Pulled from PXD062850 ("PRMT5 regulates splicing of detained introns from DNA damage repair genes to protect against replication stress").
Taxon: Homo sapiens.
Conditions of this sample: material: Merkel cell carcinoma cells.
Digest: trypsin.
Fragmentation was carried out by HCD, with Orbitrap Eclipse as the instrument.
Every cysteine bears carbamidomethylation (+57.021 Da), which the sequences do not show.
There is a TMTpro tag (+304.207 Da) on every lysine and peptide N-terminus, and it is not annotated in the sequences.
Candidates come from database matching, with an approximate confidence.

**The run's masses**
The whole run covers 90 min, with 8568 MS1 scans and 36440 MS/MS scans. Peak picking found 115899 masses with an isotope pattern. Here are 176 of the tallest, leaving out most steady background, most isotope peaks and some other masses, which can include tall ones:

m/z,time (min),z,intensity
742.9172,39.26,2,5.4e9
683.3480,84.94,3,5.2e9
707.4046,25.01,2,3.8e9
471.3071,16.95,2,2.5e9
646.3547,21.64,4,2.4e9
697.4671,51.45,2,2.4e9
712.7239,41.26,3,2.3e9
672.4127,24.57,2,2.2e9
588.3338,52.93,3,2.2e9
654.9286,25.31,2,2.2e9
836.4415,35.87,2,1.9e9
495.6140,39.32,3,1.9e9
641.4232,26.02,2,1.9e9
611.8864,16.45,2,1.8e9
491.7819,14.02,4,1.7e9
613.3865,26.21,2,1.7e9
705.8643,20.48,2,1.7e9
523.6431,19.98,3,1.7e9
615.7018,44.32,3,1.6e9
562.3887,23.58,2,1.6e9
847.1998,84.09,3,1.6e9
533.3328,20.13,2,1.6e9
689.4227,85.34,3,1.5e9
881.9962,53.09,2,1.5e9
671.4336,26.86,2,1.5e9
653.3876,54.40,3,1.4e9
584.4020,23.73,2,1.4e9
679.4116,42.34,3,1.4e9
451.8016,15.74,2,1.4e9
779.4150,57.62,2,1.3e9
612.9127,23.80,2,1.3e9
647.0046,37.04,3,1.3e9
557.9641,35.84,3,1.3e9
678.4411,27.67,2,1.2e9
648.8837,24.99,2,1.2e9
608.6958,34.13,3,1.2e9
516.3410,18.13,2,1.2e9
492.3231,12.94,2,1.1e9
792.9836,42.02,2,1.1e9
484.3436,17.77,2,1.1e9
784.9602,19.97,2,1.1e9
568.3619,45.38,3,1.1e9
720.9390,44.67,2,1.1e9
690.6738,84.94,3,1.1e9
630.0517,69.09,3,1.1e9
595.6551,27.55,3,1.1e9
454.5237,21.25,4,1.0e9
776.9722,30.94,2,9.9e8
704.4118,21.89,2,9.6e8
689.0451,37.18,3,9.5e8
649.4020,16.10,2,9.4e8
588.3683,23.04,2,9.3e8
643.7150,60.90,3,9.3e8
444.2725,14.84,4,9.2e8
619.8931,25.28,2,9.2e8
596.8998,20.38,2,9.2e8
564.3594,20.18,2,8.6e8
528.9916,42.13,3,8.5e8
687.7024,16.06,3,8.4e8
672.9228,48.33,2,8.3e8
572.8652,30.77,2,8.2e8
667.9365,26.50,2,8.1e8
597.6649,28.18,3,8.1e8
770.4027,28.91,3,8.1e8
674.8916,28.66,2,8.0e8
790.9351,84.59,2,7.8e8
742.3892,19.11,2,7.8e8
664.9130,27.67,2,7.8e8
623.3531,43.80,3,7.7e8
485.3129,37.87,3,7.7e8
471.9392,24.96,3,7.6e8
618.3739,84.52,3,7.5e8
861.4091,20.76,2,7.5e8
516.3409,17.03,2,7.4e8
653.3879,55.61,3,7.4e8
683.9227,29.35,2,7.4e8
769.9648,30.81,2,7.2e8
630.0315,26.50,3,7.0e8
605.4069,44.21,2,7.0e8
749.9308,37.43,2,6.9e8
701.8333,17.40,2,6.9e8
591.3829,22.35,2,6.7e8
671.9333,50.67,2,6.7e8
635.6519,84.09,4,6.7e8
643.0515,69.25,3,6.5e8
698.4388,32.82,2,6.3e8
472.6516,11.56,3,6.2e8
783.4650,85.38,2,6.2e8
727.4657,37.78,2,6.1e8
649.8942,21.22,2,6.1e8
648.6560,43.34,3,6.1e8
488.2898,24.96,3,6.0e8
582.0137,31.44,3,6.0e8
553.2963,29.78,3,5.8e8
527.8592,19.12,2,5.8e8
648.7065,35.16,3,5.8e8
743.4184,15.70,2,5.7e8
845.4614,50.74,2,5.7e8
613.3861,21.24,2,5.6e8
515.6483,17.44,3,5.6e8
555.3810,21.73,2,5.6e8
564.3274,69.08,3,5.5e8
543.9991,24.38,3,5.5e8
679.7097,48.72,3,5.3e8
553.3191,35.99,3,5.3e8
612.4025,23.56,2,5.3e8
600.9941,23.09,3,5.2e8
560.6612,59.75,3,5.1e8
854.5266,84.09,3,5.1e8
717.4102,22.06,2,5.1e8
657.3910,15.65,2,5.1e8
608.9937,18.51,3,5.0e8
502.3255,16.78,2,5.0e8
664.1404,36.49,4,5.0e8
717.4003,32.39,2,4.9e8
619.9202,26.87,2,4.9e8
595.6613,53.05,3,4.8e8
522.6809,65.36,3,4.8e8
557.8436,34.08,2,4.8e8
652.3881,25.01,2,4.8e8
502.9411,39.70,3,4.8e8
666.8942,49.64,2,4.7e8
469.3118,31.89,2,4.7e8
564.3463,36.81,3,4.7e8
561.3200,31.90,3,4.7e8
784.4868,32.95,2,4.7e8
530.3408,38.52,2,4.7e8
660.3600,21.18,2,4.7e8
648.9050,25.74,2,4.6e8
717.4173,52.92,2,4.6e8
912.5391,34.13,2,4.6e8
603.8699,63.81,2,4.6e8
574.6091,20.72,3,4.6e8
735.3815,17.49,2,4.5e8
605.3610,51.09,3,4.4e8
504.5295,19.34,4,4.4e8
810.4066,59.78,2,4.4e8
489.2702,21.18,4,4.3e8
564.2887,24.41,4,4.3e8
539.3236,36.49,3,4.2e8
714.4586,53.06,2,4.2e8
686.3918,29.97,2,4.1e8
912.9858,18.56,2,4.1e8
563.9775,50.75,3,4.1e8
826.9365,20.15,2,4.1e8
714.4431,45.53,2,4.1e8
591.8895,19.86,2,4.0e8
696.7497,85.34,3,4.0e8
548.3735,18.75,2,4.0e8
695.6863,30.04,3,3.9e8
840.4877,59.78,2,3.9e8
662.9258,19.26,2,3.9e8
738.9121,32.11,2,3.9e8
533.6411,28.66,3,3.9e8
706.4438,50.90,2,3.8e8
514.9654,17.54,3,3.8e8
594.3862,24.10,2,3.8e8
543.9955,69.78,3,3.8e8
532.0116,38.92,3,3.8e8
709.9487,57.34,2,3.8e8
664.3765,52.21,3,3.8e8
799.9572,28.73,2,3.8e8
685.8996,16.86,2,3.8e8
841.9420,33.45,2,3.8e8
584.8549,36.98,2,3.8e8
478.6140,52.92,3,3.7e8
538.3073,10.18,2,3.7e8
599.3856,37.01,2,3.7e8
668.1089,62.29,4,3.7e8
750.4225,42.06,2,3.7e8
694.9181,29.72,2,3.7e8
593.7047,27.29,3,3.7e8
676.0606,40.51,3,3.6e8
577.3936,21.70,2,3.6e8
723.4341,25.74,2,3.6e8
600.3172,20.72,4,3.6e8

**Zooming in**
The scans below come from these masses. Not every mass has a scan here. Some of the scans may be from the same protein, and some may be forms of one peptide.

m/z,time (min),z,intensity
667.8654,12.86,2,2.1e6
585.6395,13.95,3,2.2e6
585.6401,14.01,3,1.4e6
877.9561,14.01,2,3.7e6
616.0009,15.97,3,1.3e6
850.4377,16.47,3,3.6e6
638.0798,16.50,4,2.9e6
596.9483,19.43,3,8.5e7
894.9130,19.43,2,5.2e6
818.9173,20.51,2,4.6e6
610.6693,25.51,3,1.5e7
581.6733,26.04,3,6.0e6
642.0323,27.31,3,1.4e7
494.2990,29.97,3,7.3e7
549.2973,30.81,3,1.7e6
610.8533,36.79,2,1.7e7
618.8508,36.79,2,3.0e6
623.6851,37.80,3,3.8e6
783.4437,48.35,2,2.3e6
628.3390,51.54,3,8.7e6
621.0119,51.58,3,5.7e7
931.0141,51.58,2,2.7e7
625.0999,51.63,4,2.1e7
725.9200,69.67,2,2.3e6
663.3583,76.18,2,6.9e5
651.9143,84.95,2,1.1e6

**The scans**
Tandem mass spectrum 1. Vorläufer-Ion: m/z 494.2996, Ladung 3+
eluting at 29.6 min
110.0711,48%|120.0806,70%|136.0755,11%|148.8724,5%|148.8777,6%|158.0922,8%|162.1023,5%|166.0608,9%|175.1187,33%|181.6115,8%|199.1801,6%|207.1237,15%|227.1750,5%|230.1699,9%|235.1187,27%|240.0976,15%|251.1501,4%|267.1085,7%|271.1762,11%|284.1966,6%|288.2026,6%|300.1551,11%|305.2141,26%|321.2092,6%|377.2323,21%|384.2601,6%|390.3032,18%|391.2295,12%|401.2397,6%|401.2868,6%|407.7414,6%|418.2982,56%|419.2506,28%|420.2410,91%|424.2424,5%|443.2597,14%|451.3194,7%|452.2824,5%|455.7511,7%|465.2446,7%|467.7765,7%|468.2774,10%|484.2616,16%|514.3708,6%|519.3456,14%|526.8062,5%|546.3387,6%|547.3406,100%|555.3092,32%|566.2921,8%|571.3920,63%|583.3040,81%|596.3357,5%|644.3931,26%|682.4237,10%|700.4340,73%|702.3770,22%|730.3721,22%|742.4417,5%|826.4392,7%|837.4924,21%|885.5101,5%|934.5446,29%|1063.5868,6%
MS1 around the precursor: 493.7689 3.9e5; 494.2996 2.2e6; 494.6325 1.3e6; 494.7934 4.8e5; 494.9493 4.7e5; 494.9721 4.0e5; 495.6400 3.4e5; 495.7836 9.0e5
Proposed sequence: LEPHEGLLLR
Chance of being right: 99%
Protein: Amino acid transporter heavy chain SLC3A2 (SLC3A2, P08195)
Peak labels: 110.0711 imm H; 158.0922 y1-17; 175.1187 y1; 199.1801 int. LL-28; 207.1237 int. PH-28; 227.1750 int. LL; 235.1187 int. PH; 267.1085 int. HE; 271.1762 y2-17; 284.1966 int. GLL; 288.2026 y2; 300.1551 int. EGL; 305.2141 cleaved tag; 384.2601 y3-17; 390.3032 a1; 391.2295 b4^2; 401.2868 y3; 418.2982 b1; 419.2506 y7^2; 455.7511 b5^2; 467.7765 y8^2; 484.2616 b6^2; 514.3708 y4; 519.3456 a2; 547.3406 b2; 571.3920 y5; 644.3931 b3; 682.4237 y6-18; 700.4340 y6; 837.4924 y7; 934.5446 y8; 1063.5868 y9

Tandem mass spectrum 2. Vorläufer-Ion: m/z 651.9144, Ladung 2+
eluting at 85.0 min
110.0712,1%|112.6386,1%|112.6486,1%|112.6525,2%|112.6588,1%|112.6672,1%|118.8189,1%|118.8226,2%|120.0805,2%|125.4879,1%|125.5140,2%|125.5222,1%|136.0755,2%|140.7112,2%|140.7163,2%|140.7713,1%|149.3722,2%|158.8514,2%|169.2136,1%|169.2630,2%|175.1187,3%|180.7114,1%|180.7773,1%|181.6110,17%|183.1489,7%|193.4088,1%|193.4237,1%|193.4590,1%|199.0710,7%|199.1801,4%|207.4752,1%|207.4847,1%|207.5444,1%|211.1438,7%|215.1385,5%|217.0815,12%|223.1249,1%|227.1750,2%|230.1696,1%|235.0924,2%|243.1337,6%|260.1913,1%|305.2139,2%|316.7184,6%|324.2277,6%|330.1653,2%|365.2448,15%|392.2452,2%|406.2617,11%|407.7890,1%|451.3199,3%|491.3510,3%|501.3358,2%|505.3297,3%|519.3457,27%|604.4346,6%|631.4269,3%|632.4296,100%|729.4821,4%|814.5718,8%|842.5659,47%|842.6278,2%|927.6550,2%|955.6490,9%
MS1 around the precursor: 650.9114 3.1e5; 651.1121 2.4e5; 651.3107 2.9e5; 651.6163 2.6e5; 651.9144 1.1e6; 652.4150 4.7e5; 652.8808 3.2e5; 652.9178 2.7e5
Proposed sequence: TLLPLLLES
Chance of being right: 99%
Protein: E3 ubiquitin-protein ligase UBR4 (UBR4, Q5T4S7)
Peak labels: 183.1489 int. LP-28; 199.1801 int. LL-28; 211.1438 int. LP; 215.1385 int. LE-28; 217.0815 y2-18; 227.1750 int. LL; 235.0924 y2; 243.1337 int. LE; 305.2139 cleaved tag; 324.2277 int. LLP; 330.1653 y3-18; 406.2617 b1; 491.3510 a2; 501.3358 b2-18; 519.3457 b2; 604.4346 a3; 632.4296 b3; 729.4821 b4; 814.5718 a5; 842.5659 b5; 927.6550 a6; 955.6490 b6

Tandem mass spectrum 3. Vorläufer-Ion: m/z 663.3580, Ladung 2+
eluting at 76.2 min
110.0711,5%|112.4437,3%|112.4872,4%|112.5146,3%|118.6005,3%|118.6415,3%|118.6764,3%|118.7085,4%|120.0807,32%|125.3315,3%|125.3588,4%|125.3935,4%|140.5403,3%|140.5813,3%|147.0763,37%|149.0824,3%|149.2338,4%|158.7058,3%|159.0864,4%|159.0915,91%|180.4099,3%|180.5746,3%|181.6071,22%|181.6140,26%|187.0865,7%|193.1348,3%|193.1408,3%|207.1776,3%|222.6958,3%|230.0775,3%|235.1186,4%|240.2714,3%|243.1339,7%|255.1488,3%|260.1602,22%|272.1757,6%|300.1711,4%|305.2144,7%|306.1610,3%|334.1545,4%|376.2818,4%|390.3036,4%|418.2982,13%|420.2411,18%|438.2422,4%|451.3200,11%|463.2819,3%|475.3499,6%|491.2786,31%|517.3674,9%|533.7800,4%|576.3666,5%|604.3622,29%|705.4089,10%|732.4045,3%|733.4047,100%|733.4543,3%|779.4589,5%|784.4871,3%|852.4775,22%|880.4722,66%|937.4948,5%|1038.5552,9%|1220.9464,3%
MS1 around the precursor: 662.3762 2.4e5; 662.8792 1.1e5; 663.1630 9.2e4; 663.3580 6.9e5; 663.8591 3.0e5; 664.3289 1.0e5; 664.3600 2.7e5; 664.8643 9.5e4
Proposed sequence: DALEFWLQ
Chance of being right: 99%
Protein: Amino acid transporter heavy chain SLC3A2 (SLC3A2, P08195)
Peak labels: 120.0807 imm F; 147.0763 y1; 159.0915 imm W; 243.1339 y2-17; 260.1602 y2; 272.1757 int. WL-28; 300.1711 int. WL; 305.2144 cleaved tag; 306.1610 int. FW-28; 334.1545 int. FW; 420.2411 b1; 463.2819 a2; 491.2786 b2; 576.3666 a3; 604.3622 b3; 705.4089 a4; 733.4047 b4; 852.4775 a5; 880.4722 b5

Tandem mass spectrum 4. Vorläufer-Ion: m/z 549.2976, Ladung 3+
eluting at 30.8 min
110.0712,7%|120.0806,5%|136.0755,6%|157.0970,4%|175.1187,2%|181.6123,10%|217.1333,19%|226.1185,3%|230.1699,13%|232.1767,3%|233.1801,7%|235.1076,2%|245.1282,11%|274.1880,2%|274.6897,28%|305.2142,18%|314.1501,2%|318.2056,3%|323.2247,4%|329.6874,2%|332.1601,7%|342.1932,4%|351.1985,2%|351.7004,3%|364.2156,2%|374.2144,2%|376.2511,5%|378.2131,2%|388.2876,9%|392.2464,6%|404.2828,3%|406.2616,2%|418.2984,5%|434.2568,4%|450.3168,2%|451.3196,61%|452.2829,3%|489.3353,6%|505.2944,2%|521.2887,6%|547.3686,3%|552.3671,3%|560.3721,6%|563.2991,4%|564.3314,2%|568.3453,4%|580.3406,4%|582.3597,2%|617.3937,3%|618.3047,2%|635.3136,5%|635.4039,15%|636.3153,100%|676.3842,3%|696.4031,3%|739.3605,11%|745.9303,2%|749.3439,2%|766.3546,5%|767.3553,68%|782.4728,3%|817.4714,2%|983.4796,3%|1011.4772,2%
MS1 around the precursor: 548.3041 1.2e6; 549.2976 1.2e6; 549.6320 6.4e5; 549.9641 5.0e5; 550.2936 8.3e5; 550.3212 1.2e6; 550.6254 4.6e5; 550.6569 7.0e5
Proposed sequence: SEDMPFSPK
Chance of being right: 99%
Protein: TP53-binding protein 1 (TP53BP1, Q12888)
Peak labels: 120.0806 imm F; 217.1333 int. PF-28; 235.1076 int. FS; 245.1282 int. PF; 274.6897 y2^2; 305.2142 cleaved tag; 314.1501 int. PFS-18; 318.2056 y3^2; 332.1601 int. PFS; 392.2464 b1; 451.3196 y1; 521.2887 b2; 563.2991 y7^2; 617.3937 y3-18; 618.3047 b3-18; 635.4039 y3; 636.3153 b3; 739.3605 a4; 749.3439 b4-18; 767.3553 b4; 782.4728 y4; 983.4796 a6; 1011.4772 b6

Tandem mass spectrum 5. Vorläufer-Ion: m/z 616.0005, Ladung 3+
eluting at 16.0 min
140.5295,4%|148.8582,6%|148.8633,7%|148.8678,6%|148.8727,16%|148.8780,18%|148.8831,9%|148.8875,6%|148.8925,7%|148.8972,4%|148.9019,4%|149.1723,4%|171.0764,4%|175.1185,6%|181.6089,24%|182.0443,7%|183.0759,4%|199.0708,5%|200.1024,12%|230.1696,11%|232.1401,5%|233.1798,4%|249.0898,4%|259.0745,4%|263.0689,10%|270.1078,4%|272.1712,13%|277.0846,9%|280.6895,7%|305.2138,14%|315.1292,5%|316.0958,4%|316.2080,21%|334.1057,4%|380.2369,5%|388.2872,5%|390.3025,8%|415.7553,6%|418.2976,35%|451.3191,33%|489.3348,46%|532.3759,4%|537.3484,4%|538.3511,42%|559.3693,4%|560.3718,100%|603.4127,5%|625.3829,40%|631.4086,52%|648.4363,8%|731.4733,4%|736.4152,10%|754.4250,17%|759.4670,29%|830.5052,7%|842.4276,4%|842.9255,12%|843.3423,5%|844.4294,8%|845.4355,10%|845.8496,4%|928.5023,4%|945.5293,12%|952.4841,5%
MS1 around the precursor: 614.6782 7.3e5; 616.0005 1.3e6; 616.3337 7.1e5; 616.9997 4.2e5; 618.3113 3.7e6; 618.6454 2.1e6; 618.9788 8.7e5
Proposed sequence: LAAAQADM(+15.99)ESSK
Chance of being right: 99%
Protein: Guanylate kinase (GUK1, Q16774)
Peak labels: 200.1024 int. AQ; 249.0898 int. M(+15.99)E-28; 259.0745 int. M(+15.99)E-18; 263.0689 int. DM(+15.99); 277.0846 int. M(+15.99)E; 305.2138 cleaved tag; 315.1292 int. QAD; 334.1057 int. ADM(+15.99); 390.3025 a1; 418.2976 b1; 451.3191 y1; 489.3348 b2; 532.3759 a3; 538.3511 y2; 560.3718 b3; 603.4127 a4; 625.3829 y3; 631.4086 b4; 731.4733 a5; 736.4152 y4-18; 754.4250 y4; 759.4670 b5; 830.5052 b6; 928.5023 b7-17; 945.5293 b7; 952.4841 y6-64

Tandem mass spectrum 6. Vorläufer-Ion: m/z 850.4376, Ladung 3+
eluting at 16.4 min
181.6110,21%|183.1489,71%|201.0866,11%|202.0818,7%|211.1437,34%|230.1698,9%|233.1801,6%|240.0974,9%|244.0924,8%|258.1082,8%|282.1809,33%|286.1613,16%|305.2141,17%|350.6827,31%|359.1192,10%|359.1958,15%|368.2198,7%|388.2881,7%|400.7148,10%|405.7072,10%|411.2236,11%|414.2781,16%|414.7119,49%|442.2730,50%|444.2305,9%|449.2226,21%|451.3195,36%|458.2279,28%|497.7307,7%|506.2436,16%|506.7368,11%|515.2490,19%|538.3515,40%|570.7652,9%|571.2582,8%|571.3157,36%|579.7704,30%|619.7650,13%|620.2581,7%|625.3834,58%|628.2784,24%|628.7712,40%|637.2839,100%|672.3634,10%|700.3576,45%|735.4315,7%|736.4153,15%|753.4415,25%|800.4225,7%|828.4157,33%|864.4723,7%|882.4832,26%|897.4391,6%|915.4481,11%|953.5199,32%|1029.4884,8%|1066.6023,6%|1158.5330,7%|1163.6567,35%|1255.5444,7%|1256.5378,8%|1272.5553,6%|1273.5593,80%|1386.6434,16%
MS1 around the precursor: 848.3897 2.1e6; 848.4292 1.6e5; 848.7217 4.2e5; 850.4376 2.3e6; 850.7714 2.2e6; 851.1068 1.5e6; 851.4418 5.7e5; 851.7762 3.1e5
Proposed sequence: HEEQSNEDIPIAEQSSK
Chance of being right: 99%
Protein: TP53-binding protein 1 (TP53BP1, Q12888)
Peak labels: 183.1489 int. IP-28; 201.0866 int. AE; 202.0818 int. SN; 211.1437 int. IP; 240.0974 int. EQ-18; 244.0924 int. NE; 258.1082 int. EQ; 282.1809 int. PIA; 286.1613 b2^2; 305.2141 cleaved tag; 350.6827 b3^2; 359.1192 int. NED; 368.2198 y4-18^2; 405.7072 b4-18^2; 411.2236 int. PIAE; 414.2781 a1; 414.7119 b4^2; 442.2730 b1; 449.2226 b5-18^2; 451.3195 y1; 458.2279 b5^2; 506.2436 b6-18^2; 506.7368 b6-17^2; 515.2490 b6^2; 538.3515 y2; 570.7652 b7-18^2; 571.2582 b7-17^2; 571.3157 b2; 579.7704 b7^2; 625.3834 y3; 628.2784 b8-18^2; 628.7712 b8-17^2; 637.2839 b8^2; 672.3634 a3; 700.3576 b3; 735.4315 y4-18; 736.4153 y4-17; 753.4415 y4; 800.4225 a4; 828.4157 b4; 864.4723 y5-18; 882.4832 y5; 897.4391 b5-18; 915.4481 b5; 953.5199 y6; 1029.4884 b6; 1066.6023 y7; 1158.5330 b7; 1163.6567 y8; 1255.5444 b8-18; 1256.5378 b8-17; 1273.5593 b8; 1386.6434 b9

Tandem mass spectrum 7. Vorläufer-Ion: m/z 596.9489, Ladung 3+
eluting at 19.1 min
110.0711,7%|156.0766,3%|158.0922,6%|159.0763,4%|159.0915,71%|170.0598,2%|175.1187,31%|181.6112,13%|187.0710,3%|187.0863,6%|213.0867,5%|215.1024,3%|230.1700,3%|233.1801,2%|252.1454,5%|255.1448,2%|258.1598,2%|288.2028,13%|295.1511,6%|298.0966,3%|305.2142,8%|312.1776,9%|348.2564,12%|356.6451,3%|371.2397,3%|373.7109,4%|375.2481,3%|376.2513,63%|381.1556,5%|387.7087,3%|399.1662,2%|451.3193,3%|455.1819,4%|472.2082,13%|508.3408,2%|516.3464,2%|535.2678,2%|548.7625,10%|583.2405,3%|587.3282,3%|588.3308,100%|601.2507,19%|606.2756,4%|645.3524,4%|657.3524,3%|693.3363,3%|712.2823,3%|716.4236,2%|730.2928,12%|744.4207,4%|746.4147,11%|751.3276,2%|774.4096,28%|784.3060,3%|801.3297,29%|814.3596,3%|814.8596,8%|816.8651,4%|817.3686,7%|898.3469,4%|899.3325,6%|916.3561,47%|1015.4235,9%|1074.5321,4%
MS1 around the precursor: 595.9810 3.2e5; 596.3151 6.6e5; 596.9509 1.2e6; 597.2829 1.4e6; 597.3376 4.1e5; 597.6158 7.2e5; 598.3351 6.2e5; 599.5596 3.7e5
Proposed sequence: APDWVDAEECHR
Chance of being right: 99%
Protein: Hepatocyte growth factor-regulated tyrosine kinase substrate (HGS, O14964)
Peak labels: 110.0711 imm H; 158.0922 y1-17; 159.0763 int. DA-28; 159.0915 imm W; 175.1187 y1; 187.0710 int. DA; 213.0867 int. PD; 215.1024 int. VD; 295.1511 y2-17; 298.0966 int. CH; 305.2142 cleaved tag; 312.1776 y2; 348.2564 a1; 356.6451 y5-18^2; 376.2513 b1; 399.1662 int. PDW; 455.1819 y3-17; 472.2082 y3; 583.2405 y4-18; 588.3308 b3; 601.2507 y4; 712.2823 y5-18; 730.2928 y5; 746.4147 a4; 774.4096 b4; 784.3060 y6-17; 801.3297 y6; 898.3469 y7-18; 899.3325 y7-17; 916.3561 y7; 1015.4235 y8

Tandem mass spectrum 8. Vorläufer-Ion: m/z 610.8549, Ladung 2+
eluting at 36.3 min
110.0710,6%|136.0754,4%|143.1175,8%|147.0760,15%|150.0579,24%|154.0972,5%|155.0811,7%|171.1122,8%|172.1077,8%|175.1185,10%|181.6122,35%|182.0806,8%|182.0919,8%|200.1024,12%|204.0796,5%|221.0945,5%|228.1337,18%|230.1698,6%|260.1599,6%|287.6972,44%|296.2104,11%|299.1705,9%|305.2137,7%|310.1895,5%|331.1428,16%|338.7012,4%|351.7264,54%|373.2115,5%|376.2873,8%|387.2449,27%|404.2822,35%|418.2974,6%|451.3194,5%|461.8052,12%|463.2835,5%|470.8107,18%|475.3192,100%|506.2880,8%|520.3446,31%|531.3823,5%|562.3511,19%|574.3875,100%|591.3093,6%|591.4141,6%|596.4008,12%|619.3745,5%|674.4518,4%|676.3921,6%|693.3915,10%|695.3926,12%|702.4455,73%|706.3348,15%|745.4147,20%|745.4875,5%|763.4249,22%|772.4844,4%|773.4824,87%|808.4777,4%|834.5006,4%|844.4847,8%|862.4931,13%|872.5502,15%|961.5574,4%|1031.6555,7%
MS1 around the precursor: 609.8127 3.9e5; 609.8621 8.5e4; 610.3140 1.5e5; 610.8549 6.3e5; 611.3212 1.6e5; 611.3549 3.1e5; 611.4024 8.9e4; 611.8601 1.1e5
Proposed sequence: VAVQAVQAM
Chance of being right: 99%
Protein: Guanylate kinase (GUK1, Q16774)
Peak labels: 143.1175 int. AV-28; 150.0579 y1; 171.1122 int. AV; 172.1077 int. QA-28; 200.1024 int. QA; 221.0945 y2; 228.1337 int. VQ; 299.1705 int. AVQ; 305.2137 cleaved tag; 331.1428 y3-18; 376.2873 a1; 404.2822 b1; 475.3192 b2; 574.3875 b3; 674.4518 a4; 702.4455 b4; 745.4875 a5; 773.4824 b5; 872.5502 b6

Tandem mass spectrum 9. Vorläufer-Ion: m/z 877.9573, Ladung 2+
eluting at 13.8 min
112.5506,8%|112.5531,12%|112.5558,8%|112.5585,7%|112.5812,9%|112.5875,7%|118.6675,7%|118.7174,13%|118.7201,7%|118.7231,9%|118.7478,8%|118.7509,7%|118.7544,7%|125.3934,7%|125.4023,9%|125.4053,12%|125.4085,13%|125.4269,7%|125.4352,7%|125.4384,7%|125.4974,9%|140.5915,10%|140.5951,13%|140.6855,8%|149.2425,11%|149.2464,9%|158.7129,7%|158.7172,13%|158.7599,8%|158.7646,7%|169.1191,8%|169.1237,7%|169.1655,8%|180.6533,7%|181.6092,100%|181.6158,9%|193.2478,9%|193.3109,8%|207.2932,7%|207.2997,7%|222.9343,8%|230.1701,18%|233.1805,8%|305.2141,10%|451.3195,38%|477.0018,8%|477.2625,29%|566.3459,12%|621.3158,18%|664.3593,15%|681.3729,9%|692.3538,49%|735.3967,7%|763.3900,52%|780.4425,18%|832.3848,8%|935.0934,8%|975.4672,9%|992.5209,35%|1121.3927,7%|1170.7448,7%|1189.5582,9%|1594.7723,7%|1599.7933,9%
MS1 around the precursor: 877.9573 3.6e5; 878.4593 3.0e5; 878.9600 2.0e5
Proposed sequence: GDSGAAPDVDDK
Chance of being right: 99%
Protein: TP53-binding protein 1 (TP53BP1, Q12888)
Peak labels: 305.2141 cleaved tag; 451.3195 y1; 477.2625 b2; 566.3459 y2; 621.3158 b4; 664.3593 a5; 681.3729 y3; 692.3538 b5; 735.3967 a6; 763.3900 b6; 780.4425 y4; 975.4672 b8; 992.5209 y6; 1189.5582 b10

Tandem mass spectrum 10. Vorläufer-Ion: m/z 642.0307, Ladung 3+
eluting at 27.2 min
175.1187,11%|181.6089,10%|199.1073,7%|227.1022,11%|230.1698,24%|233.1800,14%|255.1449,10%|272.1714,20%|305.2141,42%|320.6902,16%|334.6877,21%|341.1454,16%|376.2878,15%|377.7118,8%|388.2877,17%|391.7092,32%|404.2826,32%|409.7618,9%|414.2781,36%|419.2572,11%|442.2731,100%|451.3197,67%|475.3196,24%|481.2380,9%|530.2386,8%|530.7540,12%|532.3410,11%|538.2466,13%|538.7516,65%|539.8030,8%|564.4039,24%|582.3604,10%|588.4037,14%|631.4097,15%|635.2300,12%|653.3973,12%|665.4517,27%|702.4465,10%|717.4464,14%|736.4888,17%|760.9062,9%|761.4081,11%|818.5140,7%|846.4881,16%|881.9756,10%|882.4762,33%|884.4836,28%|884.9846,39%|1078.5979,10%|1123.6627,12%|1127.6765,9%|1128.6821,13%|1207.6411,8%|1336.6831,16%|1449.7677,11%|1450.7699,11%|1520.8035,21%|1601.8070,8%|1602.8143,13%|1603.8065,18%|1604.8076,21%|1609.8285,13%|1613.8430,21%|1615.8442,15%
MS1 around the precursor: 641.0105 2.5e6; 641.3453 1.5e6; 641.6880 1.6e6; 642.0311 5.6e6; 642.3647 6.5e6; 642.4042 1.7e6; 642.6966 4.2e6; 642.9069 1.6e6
Proposed sequence: VALEEMENKPR
Chance of being right: 99%
Protein: E3 ubiquitin-protein ligase UBR4 (UBR4, Q5T4S7)
Peak labels: 175.1187 y1; 255.1449 y2-17; 272.1714 y2; 305.2141 cleaved tag; 376.2878 a1; 404.2826 b1; 409.7618 y4^2; 475.3196 b2; 539.8030 y6^2; 588.4037 b3; 717.4464 b4; 760.9062 y10^2; 761.4081 y10^2 M+1; 818.5140 y4; 846.4881 b5; 1078.5979 y6; 1207.6411 y7; 1336.6831 y8; 1449.7677 y9; 1450.7699 y9 M+1; 1520.8035 y10

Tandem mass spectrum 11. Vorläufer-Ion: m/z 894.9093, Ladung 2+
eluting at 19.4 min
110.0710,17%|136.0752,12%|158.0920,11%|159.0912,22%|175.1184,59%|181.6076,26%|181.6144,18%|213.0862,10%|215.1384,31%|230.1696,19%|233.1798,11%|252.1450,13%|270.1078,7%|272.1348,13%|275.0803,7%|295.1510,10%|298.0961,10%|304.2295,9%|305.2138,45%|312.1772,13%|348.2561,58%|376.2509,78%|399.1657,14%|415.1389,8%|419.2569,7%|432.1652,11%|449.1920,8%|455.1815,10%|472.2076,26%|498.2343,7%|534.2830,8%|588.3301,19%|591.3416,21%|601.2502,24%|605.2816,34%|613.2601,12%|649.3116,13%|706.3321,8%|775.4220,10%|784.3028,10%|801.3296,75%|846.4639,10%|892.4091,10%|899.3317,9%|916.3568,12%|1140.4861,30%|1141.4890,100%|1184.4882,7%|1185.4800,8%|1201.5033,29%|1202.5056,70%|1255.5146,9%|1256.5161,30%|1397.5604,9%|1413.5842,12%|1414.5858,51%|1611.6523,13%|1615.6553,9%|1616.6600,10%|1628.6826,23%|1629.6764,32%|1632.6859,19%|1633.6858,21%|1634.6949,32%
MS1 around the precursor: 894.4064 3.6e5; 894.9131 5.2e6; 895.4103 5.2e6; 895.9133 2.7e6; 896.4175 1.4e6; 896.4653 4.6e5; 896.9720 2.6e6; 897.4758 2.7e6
Same neutral mass as scan 7, in a different charge state and at about the same time. Recurring here: scan 7's b1, b3, y1, y2, y3, y4, y6 and y7.
Proposed sequence: APDWVDAEECHR
Chance of being right: 90%
Protein: Hepatocyte growth factor-regulated tyrosine kinase substrate (HGS, O14964)
Peak labels: 110.0710 imm H; 158.0920 y1-17; 159.0912 imm W; 175.1184 y1; 295.1510 y2-17; 305.2138 cleaved tag; 312.1772 y2; 348.2561 a1; 376.2509 b1; 399.1657 int. PDW; 455.1815 y3-17; 472.2076 y3; 498.2343 int. PDWV; 588.3301 b3; 601.2502 y4; 613.2601 int. PDWVD; 784.3028 y6-17; 801.3296 y6; 899.3317 y7-17; 916.3568 y7; 1201.5033 y9; 1413.5842 y11

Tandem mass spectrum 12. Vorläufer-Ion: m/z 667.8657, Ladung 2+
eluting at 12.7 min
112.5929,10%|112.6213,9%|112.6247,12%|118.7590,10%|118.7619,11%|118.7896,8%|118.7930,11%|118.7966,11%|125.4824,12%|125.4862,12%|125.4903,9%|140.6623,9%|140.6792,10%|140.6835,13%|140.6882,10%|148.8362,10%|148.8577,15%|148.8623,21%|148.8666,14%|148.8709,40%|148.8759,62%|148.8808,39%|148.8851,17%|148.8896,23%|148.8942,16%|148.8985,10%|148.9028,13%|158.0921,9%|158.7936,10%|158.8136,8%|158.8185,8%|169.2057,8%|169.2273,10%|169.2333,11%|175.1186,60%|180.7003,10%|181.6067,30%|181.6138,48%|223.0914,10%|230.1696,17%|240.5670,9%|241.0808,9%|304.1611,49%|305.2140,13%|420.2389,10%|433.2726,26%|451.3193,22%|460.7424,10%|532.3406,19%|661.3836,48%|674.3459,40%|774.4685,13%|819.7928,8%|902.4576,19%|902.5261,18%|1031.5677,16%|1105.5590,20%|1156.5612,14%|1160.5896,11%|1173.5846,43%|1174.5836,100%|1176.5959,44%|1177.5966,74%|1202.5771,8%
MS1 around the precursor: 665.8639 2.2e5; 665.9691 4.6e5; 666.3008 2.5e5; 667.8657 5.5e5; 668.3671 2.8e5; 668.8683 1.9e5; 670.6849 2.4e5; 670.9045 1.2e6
Proposed sequence: QVELQEER
Chance of being right: 99%
Protein: Kinesin-like protein KIFC1 (KIFC1, Q9BW19)
Peak labels: 158.0921 y1-17; 175.1186 y1; 304.1611 y2; 305.2140 cleaved tag; 433.2726 b1; 532.3406 b2; 661.3836 b3; 674.3459 y5; 774.4685 b4; 902.4576 y7; 902.5261 b5; 1031.5677 b6

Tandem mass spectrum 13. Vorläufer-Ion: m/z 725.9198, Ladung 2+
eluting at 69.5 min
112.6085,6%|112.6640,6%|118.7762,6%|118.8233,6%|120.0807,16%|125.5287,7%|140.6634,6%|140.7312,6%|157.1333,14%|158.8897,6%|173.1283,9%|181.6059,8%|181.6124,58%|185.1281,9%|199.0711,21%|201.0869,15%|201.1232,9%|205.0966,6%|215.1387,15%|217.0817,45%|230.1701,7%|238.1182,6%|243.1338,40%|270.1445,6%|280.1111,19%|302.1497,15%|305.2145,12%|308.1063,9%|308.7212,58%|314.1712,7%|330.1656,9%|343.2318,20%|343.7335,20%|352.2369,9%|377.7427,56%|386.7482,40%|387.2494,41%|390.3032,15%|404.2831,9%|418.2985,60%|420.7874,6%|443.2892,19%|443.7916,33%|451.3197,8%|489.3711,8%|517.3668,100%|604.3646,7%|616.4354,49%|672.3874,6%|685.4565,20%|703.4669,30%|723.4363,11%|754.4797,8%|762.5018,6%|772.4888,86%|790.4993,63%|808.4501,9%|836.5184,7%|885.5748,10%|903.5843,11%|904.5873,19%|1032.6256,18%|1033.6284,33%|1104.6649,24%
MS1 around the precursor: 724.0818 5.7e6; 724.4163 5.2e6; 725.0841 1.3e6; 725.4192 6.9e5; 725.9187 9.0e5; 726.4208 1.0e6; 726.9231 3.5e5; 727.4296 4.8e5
Proposed sequence: LVVSSLEALES
Chance of being right: 99%
Protein: E3 ubiquitin-protein ligase UBR4 (UBR4, Q5T4S7)
Peak labels: 217.0817 y2-18; 305.2145 cleaved tag; 314.1712 int. LEA; 330.1656 y3-18; 390.3032 a1; 418.2985 b1; 489.3711 a2; 517.3668 b2; 616.4354 b3; 685.4565 b4-18; 703.4669 b4; 762.5018 a5; 772.4888 b5-18; 790.4993 b5; 885.5748 b6-18; 903.5843 b6; 1032.6256 b7

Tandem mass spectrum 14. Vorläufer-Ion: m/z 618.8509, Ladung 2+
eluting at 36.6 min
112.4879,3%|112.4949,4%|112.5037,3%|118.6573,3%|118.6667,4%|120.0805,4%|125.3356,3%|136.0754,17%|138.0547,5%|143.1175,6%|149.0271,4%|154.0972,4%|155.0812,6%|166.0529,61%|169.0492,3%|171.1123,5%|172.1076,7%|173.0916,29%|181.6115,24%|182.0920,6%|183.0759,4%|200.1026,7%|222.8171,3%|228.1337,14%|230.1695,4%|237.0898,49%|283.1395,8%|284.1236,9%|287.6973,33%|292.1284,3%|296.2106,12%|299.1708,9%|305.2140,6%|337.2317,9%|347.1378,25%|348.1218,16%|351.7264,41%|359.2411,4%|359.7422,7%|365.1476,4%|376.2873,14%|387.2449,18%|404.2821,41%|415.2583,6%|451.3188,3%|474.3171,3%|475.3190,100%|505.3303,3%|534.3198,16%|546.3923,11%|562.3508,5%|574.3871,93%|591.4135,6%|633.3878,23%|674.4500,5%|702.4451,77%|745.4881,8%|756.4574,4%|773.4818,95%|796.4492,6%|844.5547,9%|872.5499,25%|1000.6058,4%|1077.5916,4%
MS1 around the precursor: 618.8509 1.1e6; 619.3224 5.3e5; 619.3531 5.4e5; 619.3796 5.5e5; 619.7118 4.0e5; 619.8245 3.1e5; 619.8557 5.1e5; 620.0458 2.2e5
Compared with scan 8, this peptide measures about 15.99 Da heavier. Recurring here: scan 8's b1, b2, b3, b4, b5 and b6. Shifted by that mass: that scan's y1 to 166.0529, y2 to 237.0898.
Proposed sequence: VAVQAVQAM(+15.99)
Chance of being right: 99%
Protein: Guanylate kinase (GUK1, Q16774)
Peak labels: 143.1175 int. AV-28; 166.0529 y1; 171.1123 int. AV; 172.1076 int. QA-28; 173.0916 y2-64; 200.1026 int. QA; 228.1337 int. VQ; 237.0898 y2; 299.1708 int. AVQ; 305.2140 cleaved tag; 347.1378 y3-18; 348.1218 y3-17; 365.1476 y3; 376.2873 a1; 404.2821 b1; 475.3190 b2; 546.3923 a3; 574.3871 b3; 674.4500 a4; 702.4451 b4; 745.4881 a5; 756.4574 b5-17; 773.4818 b5; 844.5547 a6; 872.5499 b6; 1000.6058 b7

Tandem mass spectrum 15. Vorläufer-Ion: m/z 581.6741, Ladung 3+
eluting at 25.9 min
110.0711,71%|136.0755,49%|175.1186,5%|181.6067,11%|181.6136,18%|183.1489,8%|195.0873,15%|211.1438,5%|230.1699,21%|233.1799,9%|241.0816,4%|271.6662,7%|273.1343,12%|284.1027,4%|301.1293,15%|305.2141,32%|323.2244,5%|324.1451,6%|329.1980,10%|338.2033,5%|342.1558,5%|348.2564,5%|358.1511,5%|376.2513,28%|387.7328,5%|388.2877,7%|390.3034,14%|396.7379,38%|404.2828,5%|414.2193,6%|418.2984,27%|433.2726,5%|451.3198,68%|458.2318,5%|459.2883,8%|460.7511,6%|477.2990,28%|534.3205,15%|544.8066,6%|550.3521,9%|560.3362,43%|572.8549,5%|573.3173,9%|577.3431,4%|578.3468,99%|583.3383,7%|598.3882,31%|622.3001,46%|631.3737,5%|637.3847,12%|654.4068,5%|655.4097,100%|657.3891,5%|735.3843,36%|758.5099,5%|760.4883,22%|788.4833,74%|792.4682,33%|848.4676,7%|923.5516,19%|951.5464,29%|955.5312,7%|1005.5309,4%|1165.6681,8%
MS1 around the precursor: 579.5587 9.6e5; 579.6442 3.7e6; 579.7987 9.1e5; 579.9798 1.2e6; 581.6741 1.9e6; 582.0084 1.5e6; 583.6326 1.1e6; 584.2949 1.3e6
Proposed sequence: ATTPLYHGFK
Chance of being right: 99%
Protein: E3 ubiquitin-protein ligase UBR4 (UBR4, Q5T4S7)
Peak labels: 110.0711 imm H; 136.0755 imm Y; 183.1489 int. PL-28; 195.0873 int. HG; 211.1438 int. PL; 273.1343 int. YH-28; 301.1293 int. YH; 305.2141 cleaved tag; 342.1558 int. HGF; 348.2564 a1; 358.1511 int. YHG; 376.2513 b1; 396.7379 y4^2; 451.3198 y1; 459.2883 b2-18; 477.2990 b2; 544.8066 b7^2; 550.3521 a3; 560.3362 b3-18; 573.3173 b8^2; 578.3468 b3; 583.3383 y7^2; 598.3882 y2; 655.4097 y3; 657.3891 b4-18; 760.4883 a5; 788.4833 b5; 792.4682 y4; 923.5516 a6; 951.5464 b6; 955.5312 y5; 1165.6681 y7

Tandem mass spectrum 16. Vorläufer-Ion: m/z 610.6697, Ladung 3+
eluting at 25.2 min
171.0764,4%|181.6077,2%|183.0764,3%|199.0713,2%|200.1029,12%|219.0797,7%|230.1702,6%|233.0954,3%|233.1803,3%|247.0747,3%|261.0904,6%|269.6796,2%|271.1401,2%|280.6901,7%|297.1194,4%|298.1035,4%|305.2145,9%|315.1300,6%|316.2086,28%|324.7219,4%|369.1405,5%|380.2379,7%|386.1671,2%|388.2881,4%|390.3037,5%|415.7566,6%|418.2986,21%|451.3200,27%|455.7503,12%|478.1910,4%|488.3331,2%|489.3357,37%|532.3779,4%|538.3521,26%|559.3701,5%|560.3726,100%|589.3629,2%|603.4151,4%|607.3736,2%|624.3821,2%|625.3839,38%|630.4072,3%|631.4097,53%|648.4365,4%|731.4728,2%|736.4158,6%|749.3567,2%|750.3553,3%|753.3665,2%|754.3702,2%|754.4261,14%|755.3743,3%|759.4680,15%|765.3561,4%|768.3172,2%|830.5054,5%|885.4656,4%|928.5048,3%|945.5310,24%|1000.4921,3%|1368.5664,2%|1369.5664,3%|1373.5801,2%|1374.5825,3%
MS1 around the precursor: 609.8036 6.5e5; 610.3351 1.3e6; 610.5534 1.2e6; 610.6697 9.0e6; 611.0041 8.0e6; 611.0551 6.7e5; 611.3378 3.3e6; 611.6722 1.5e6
Relative to scan 5, this peptide measures about 15.99 Da lighter. Shared peaks include scan 5's b4, b5, b6, b7, y1, y2, y3 and y4.
Proposed sequence: LAAAQADMESSK
Chance of being right: 99%
Protein: Guanylate kinase (GUK1, Q16774)
Peak labels: 200.1029 int. AQ; 219.0797 int. DM-28; 233.0954 int. ME-28; 247.0747 int. DM; 261.0904 int. ME; 269.6796 y2^2; 271.1401 int. AAQ; 305.2145 cleaved tag; 315.1300 int. QAD; 386.1671 int. AQAD; 390.3037 a1; 418.2986 b1; 451.3200 y1; 489.3357 b2; 532.3779 a3; 538.3521 y2; 560.3726 b3; 603.4151 a4; 607.3736 y3-18; 625.3839 y3; 631.4097 b4; 731.4728 a5; 736.4158 y4-18; 754.4261 y4; 759.4680 b5; 830.5054 b6; 885.4656 y5; 928.5048 b7-17; 945.5310 b7; 1000.4921 y6

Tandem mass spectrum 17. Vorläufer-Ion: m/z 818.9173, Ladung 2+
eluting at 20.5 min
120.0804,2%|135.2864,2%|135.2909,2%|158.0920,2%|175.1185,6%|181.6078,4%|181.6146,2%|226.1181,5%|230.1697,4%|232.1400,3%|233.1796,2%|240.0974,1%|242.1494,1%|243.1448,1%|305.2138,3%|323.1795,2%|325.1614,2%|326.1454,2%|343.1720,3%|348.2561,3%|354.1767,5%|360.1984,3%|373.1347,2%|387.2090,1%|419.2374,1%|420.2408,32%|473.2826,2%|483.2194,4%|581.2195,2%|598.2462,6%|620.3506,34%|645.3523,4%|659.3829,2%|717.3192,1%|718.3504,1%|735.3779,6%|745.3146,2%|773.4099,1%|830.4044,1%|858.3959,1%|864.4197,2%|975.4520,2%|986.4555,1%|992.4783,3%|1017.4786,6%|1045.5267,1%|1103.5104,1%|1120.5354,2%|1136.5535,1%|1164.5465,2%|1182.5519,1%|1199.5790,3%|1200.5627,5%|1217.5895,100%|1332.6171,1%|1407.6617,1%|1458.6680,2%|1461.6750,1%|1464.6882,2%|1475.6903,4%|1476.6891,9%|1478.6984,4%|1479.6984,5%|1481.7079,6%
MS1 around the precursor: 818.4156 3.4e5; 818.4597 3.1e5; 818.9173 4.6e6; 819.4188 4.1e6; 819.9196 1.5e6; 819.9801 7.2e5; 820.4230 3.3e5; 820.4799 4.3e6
Proposed sequence: DPQQEDFLQGR
Chance of being right: 99%
Protein: E3 ubiquitin-protein ligase UBR4 (UBR4, Q5T4S7)
Peak labels: 120.0804 imm F; 158.0920 y1-17; 175.1185 y1; 226.1181 int. PQ; 232.1400 y2; 242.1494 int. LQ; 305.2138 cleaved tag; 343.1720 y3-17; 354.1767 int. PQQ; 360.1984 y3; 373.1347 int. QED; 420.2408 b1; 473.2826 y4; 483.2194 int. PQQE; 598.2462 int. PQQED; 620.3506 y5; 645.3523 b3; 718.3504 y6-17; 735.3779 y6; 745.3146 int. PQQEDF; 773.4099 b4; 864.4197 y7; 975.4520 y8-17; 992.4783 y8; 1017.4786 b6; 1103.5104 y9-17; 1120.5354 y9; 1136.5535 a7; 1164.5465 b7; 1199.5790 y10-18; 1200.5627 y10-17; 1217.5895 y10

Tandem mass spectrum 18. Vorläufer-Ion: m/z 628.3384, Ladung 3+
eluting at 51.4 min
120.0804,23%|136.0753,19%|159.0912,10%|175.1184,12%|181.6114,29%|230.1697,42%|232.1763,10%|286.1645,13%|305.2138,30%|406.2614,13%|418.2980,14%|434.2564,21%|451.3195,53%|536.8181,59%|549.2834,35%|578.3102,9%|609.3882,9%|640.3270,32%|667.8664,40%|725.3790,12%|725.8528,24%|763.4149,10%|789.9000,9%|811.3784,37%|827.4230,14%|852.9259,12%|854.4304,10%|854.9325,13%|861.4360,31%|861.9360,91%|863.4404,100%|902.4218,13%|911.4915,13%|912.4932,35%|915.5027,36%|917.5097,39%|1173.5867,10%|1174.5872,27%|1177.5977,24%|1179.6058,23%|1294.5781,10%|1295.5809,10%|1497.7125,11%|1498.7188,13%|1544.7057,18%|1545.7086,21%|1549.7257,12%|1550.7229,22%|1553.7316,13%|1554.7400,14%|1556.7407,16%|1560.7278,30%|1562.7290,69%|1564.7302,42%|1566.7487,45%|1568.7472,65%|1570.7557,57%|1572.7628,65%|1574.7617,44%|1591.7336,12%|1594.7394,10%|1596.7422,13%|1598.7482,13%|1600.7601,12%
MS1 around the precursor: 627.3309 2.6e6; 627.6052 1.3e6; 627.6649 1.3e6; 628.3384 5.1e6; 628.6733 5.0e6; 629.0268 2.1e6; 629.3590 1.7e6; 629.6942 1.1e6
Proposed sequence: unknown

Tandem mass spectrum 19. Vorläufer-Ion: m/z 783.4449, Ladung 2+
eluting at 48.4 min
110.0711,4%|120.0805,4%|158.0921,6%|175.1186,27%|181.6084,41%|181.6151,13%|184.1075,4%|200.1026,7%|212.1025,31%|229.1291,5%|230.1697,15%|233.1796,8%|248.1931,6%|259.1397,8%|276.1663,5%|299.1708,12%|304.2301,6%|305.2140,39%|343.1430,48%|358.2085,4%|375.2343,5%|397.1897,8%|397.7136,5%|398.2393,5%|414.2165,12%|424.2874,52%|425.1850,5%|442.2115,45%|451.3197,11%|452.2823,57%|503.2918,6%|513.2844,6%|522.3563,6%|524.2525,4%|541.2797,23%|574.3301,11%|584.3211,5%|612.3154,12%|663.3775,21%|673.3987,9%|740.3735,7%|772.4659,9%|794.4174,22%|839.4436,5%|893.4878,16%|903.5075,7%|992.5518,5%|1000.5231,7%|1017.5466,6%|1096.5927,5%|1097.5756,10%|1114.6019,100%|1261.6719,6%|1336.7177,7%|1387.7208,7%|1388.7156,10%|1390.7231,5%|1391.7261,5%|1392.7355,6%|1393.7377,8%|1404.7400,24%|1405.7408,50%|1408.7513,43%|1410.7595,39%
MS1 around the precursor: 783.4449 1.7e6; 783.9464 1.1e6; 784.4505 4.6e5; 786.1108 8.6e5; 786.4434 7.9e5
Proposed sequence: FPNMVVAQVTR
Chance of being right: 99%
Protein: General transcription factor IIH subunit 4 (GTF2H4, Q92759)
Peak labels: 120.0805 imm F; 158.0921 y1-17; 175.1186 y1; 259.1397 y2-17; 276.1663 y2; 299.1708 int. VAQ; 305.2140 cleaved tag; 343.1430 int. PNM; 358.2085 y3-17; 375.2343 y3; 398.2393 int. VVAQ; 424.2874 a1; 442.2115 int. PNMV; 452.2823 b1; 503.2918 y4; 541.2797 int. PNMVV; 574.3301 y5; 612.3154 int. PNMVVA; 663.3775 b3; 673.3987 y6; 772.4659 y7; 794.4174 b4; 893.4878 b5; 903.5075 y8; 992.5518 b6; 1000.5231 y9-17; 1017.5466 y9; 1096.5927 y10-18; 1097.5756 y10-17; 1114.6019 y10

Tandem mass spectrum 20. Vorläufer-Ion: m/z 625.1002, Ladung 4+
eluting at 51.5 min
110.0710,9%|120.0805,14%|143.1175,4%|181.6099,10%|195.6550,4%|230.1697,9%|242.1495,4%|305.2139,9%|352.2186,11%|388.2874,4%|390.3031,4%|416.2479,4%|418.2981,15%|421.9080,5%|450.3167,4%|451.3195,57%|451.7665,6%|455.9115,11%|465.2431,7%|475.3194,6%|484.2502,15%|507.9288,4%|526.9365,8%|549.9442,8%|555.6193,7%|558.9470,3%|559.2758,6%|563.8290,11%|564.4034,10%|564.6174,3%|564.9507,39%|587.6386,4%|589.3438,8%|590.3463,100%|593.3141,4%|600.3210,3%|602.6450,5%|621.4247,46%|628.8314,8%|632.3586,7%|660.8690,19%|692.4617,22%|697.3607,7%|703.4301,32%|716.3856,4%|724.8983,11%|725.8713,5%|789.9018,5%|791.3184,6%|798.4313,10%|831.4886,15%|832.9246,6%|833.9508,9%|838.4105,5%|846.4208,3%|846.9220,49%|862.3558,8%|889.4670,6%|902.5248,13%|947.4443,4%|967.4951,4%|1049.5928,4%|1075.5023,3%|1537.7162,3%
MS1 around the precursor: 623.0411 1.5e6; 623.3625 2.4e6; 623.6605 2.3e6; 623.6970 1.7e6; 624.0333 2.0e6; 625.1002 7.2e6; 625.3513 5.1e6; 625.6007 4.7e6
Proposed sequence: no peptide assigned

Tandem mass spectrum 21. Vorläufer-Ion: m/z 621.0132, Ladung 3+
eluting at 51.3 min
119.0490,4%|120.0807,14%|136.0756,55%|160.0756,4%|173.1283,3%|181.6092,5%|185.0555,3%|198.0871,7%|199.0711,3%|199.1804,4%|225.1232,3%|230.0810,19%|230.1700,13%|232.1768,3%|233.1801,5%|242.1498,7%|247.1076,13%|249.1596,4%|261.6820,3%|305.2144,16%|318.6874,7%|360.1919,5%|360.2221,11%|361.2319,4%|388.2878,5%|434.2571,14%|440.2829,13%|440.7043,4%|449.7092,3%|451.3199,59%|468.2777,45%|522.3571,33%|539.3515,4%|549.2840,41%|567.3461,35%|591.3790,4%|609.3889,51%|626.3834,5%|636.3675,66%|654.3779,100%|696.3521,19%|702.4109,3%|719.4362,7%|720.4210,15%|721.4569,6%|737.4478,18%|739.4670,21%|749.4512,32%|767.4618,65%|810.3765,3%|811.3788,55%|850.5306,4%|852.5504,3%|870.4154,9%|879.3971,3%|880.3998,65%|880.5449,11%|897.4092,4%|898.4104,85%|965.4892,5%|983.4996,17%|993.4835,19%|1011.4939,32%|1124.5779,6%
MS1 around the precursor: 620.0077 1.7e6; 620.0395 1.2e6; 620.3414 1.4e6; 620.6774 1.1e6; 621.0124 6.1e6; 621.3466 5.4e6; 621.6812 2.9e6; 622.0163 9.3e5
Proposed sequence: EDFDSLLQSAK
Chance of being right: 99%
Protein: Amino acid transporter heavy chain SLC3A2 (SLC3A2, P08195)
Peak labels: 120.0807 imm F; 242.1498 int. LQ; 261.6820 y2^2; 305.2144 cleaved tag; 360.2221 y4-18^2; 434.2571 b1; 451.3199 y1; 522.3571 y2; 549.2840 b2; 591.3790 y3-18; 609.3889 y3; 696.3521 b3; 719.4362 y4-18; 720.4210 y4-17; 737.4478 y4; 811.3788 b4; 850.5306 y5; 870.4154 a5; 880.3998 b5-18; 898.4104 b5; 983.4996 a6; 993.4835 b6-18; 1011.4939 b6; 1124.5779 b7

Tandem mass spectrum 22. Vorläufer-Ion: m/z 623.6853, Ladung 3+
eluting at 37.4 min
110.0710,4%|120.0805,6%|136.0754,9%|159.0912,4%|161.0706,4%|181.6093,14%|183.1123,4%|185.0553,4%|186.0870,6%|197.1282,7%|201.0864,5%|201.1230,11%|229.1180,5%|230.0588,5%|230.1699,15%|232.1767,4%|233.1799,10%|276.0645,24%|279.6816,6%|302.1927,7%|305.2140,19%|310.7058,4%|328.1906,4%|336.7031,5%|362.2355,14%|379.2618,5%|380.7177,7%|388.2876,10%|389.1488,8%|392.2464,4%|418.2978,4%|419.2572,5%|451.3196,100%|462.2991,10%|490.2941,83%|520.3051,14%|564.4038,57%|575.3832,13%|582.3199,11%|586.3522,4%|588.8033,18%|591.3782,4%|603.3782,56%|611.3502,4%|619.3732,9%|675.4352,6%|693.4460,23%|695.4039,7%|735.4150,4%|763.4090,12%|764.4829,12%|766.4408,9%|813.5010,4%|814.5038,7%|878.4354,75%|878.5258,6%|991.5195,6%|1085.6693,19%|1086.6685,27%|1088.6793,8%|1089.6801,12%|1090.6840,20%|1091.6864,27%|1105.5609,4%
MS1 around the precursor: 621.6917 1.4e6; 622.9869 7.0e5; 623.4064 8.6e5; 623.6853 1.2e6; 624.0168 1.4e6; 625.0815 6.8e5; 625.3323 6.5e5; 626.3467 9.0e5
Proposed sequence: GQLCDLNAELK
Chance of being right: 99%
Protein: Kinesin-like protein KIFC1 (KIFC1, Q9BW19)
Peak labels: 186.0870 int. NA; 201.0864 int. AE; 201.1230 int. DL-28; 229.1180 int. DL; 276.0645 int. CD; 305.2140 cleaved tag; 362.2355 b1; 389.1488 int. LCD; 451.3196 y1; 462.2991 a2; 490.2941 b2; 564.4038 y2; 575.3832 a3; 586.3522 b3-17; 603.3782 b3; 675.4352 y3-18; 693.4460 y3; 735.4150 a4; 763.4090 b4; 764.4829 y4; 878.4354 b5; 878.5258 y5; 991.5195 b6; 1105.5609 b7

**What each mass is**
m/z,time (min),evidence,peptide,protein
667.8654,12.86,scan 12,QVELQEER,KIFC1
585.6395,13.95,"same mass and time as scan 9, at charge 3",GDSGAAPDVDDK,TP53BP1
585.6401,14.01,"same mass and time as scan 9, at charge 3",GDSGAAPDVDDK,TP53BP1
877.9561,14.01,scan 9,GDSGAAPDVDDK,TP53BP1
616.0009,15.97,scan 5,LAAAQADM(+15.99)ESSK,GUK1
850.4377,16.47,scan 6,HEEQSNEDIPIAEQSSK,TP53BP1
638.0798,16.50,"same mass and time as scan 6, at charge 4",HEEQSNEDIPIAEQSSK,TP53BP1
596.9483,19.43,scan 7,APDWVDAEECHR,HGS
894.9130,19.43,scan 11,APDWVDAEECHR,HGS
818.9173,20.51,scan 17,DPQQEDFLQGR,UBR4
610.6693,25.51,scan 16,LAAAQADMESSK,GUK1
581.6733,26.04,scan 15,ATTPLYHGFK,UBR4
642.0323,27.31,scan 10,VALEEMENKPR,UBR4
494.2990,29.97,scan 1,LEPHEGLLLR,SLC3A2
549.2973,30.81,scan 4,SEDMPFSPK,TP53BP1
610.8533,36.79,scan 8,VAVQAVQAM,GUK1
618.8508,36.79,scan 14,VAVQAVQAM(+15.99),GUK1
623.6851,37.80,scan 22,GQLCDLNAELK,KIFC1
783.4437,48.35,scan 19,FPNMVVAQVTR,GTF2H4
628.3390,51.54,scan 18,unassigned,-
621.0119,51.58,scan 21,EDFDSLLQSAK,SLC3A2
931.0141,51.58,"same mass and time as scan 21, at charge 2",EDFDSLLQSAK,SLC3A2
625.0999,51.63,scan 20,unassigned,-
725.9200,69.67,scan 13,LVVSSLEALES,UBR4
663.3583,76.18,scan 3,DALEFWLQ,SLC3A2
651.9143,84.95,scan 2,TLLPLLLES,UBR4

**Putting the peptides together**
- Scans 1, 3 and 21: 3 peptides of Amino acid transporter heavy chain SLC3A2 (SLC3A2, P08195). These scans cover residues 288-298, 332-339 and 616-625 of its 630 residues.
- Scans 2, 10, 13, 15 and 17: 5 peptides of E3 ubiquitin-protein ligase UBR4 (UBR4, Q5T4S7). These scans cover residues 903-912, 1313-1321, 2478-2488, 4356-4366 and 4862-4872 of its 5183 residues.
- Scans 4, 6 and 9: 3 peptides of TP53-binding protein 1 (TP53BP1, Q12888). These scans cover residues 218-234, 259-267 and 973-984 of its 1972 residues.
- Scans 5, 8, 14 and 16: 2 peptides of Guanylate kinase (GUK1, Q16774). These scans cover residues 86-94 and 149-160 of its 197 residues.
- Scans 12 and 22: 2 peptides of Kinesin-like protein KIFC1 (KIFC1, Q9BW19). These scans cover residues 141-151 and 234-241 of its 673 residues.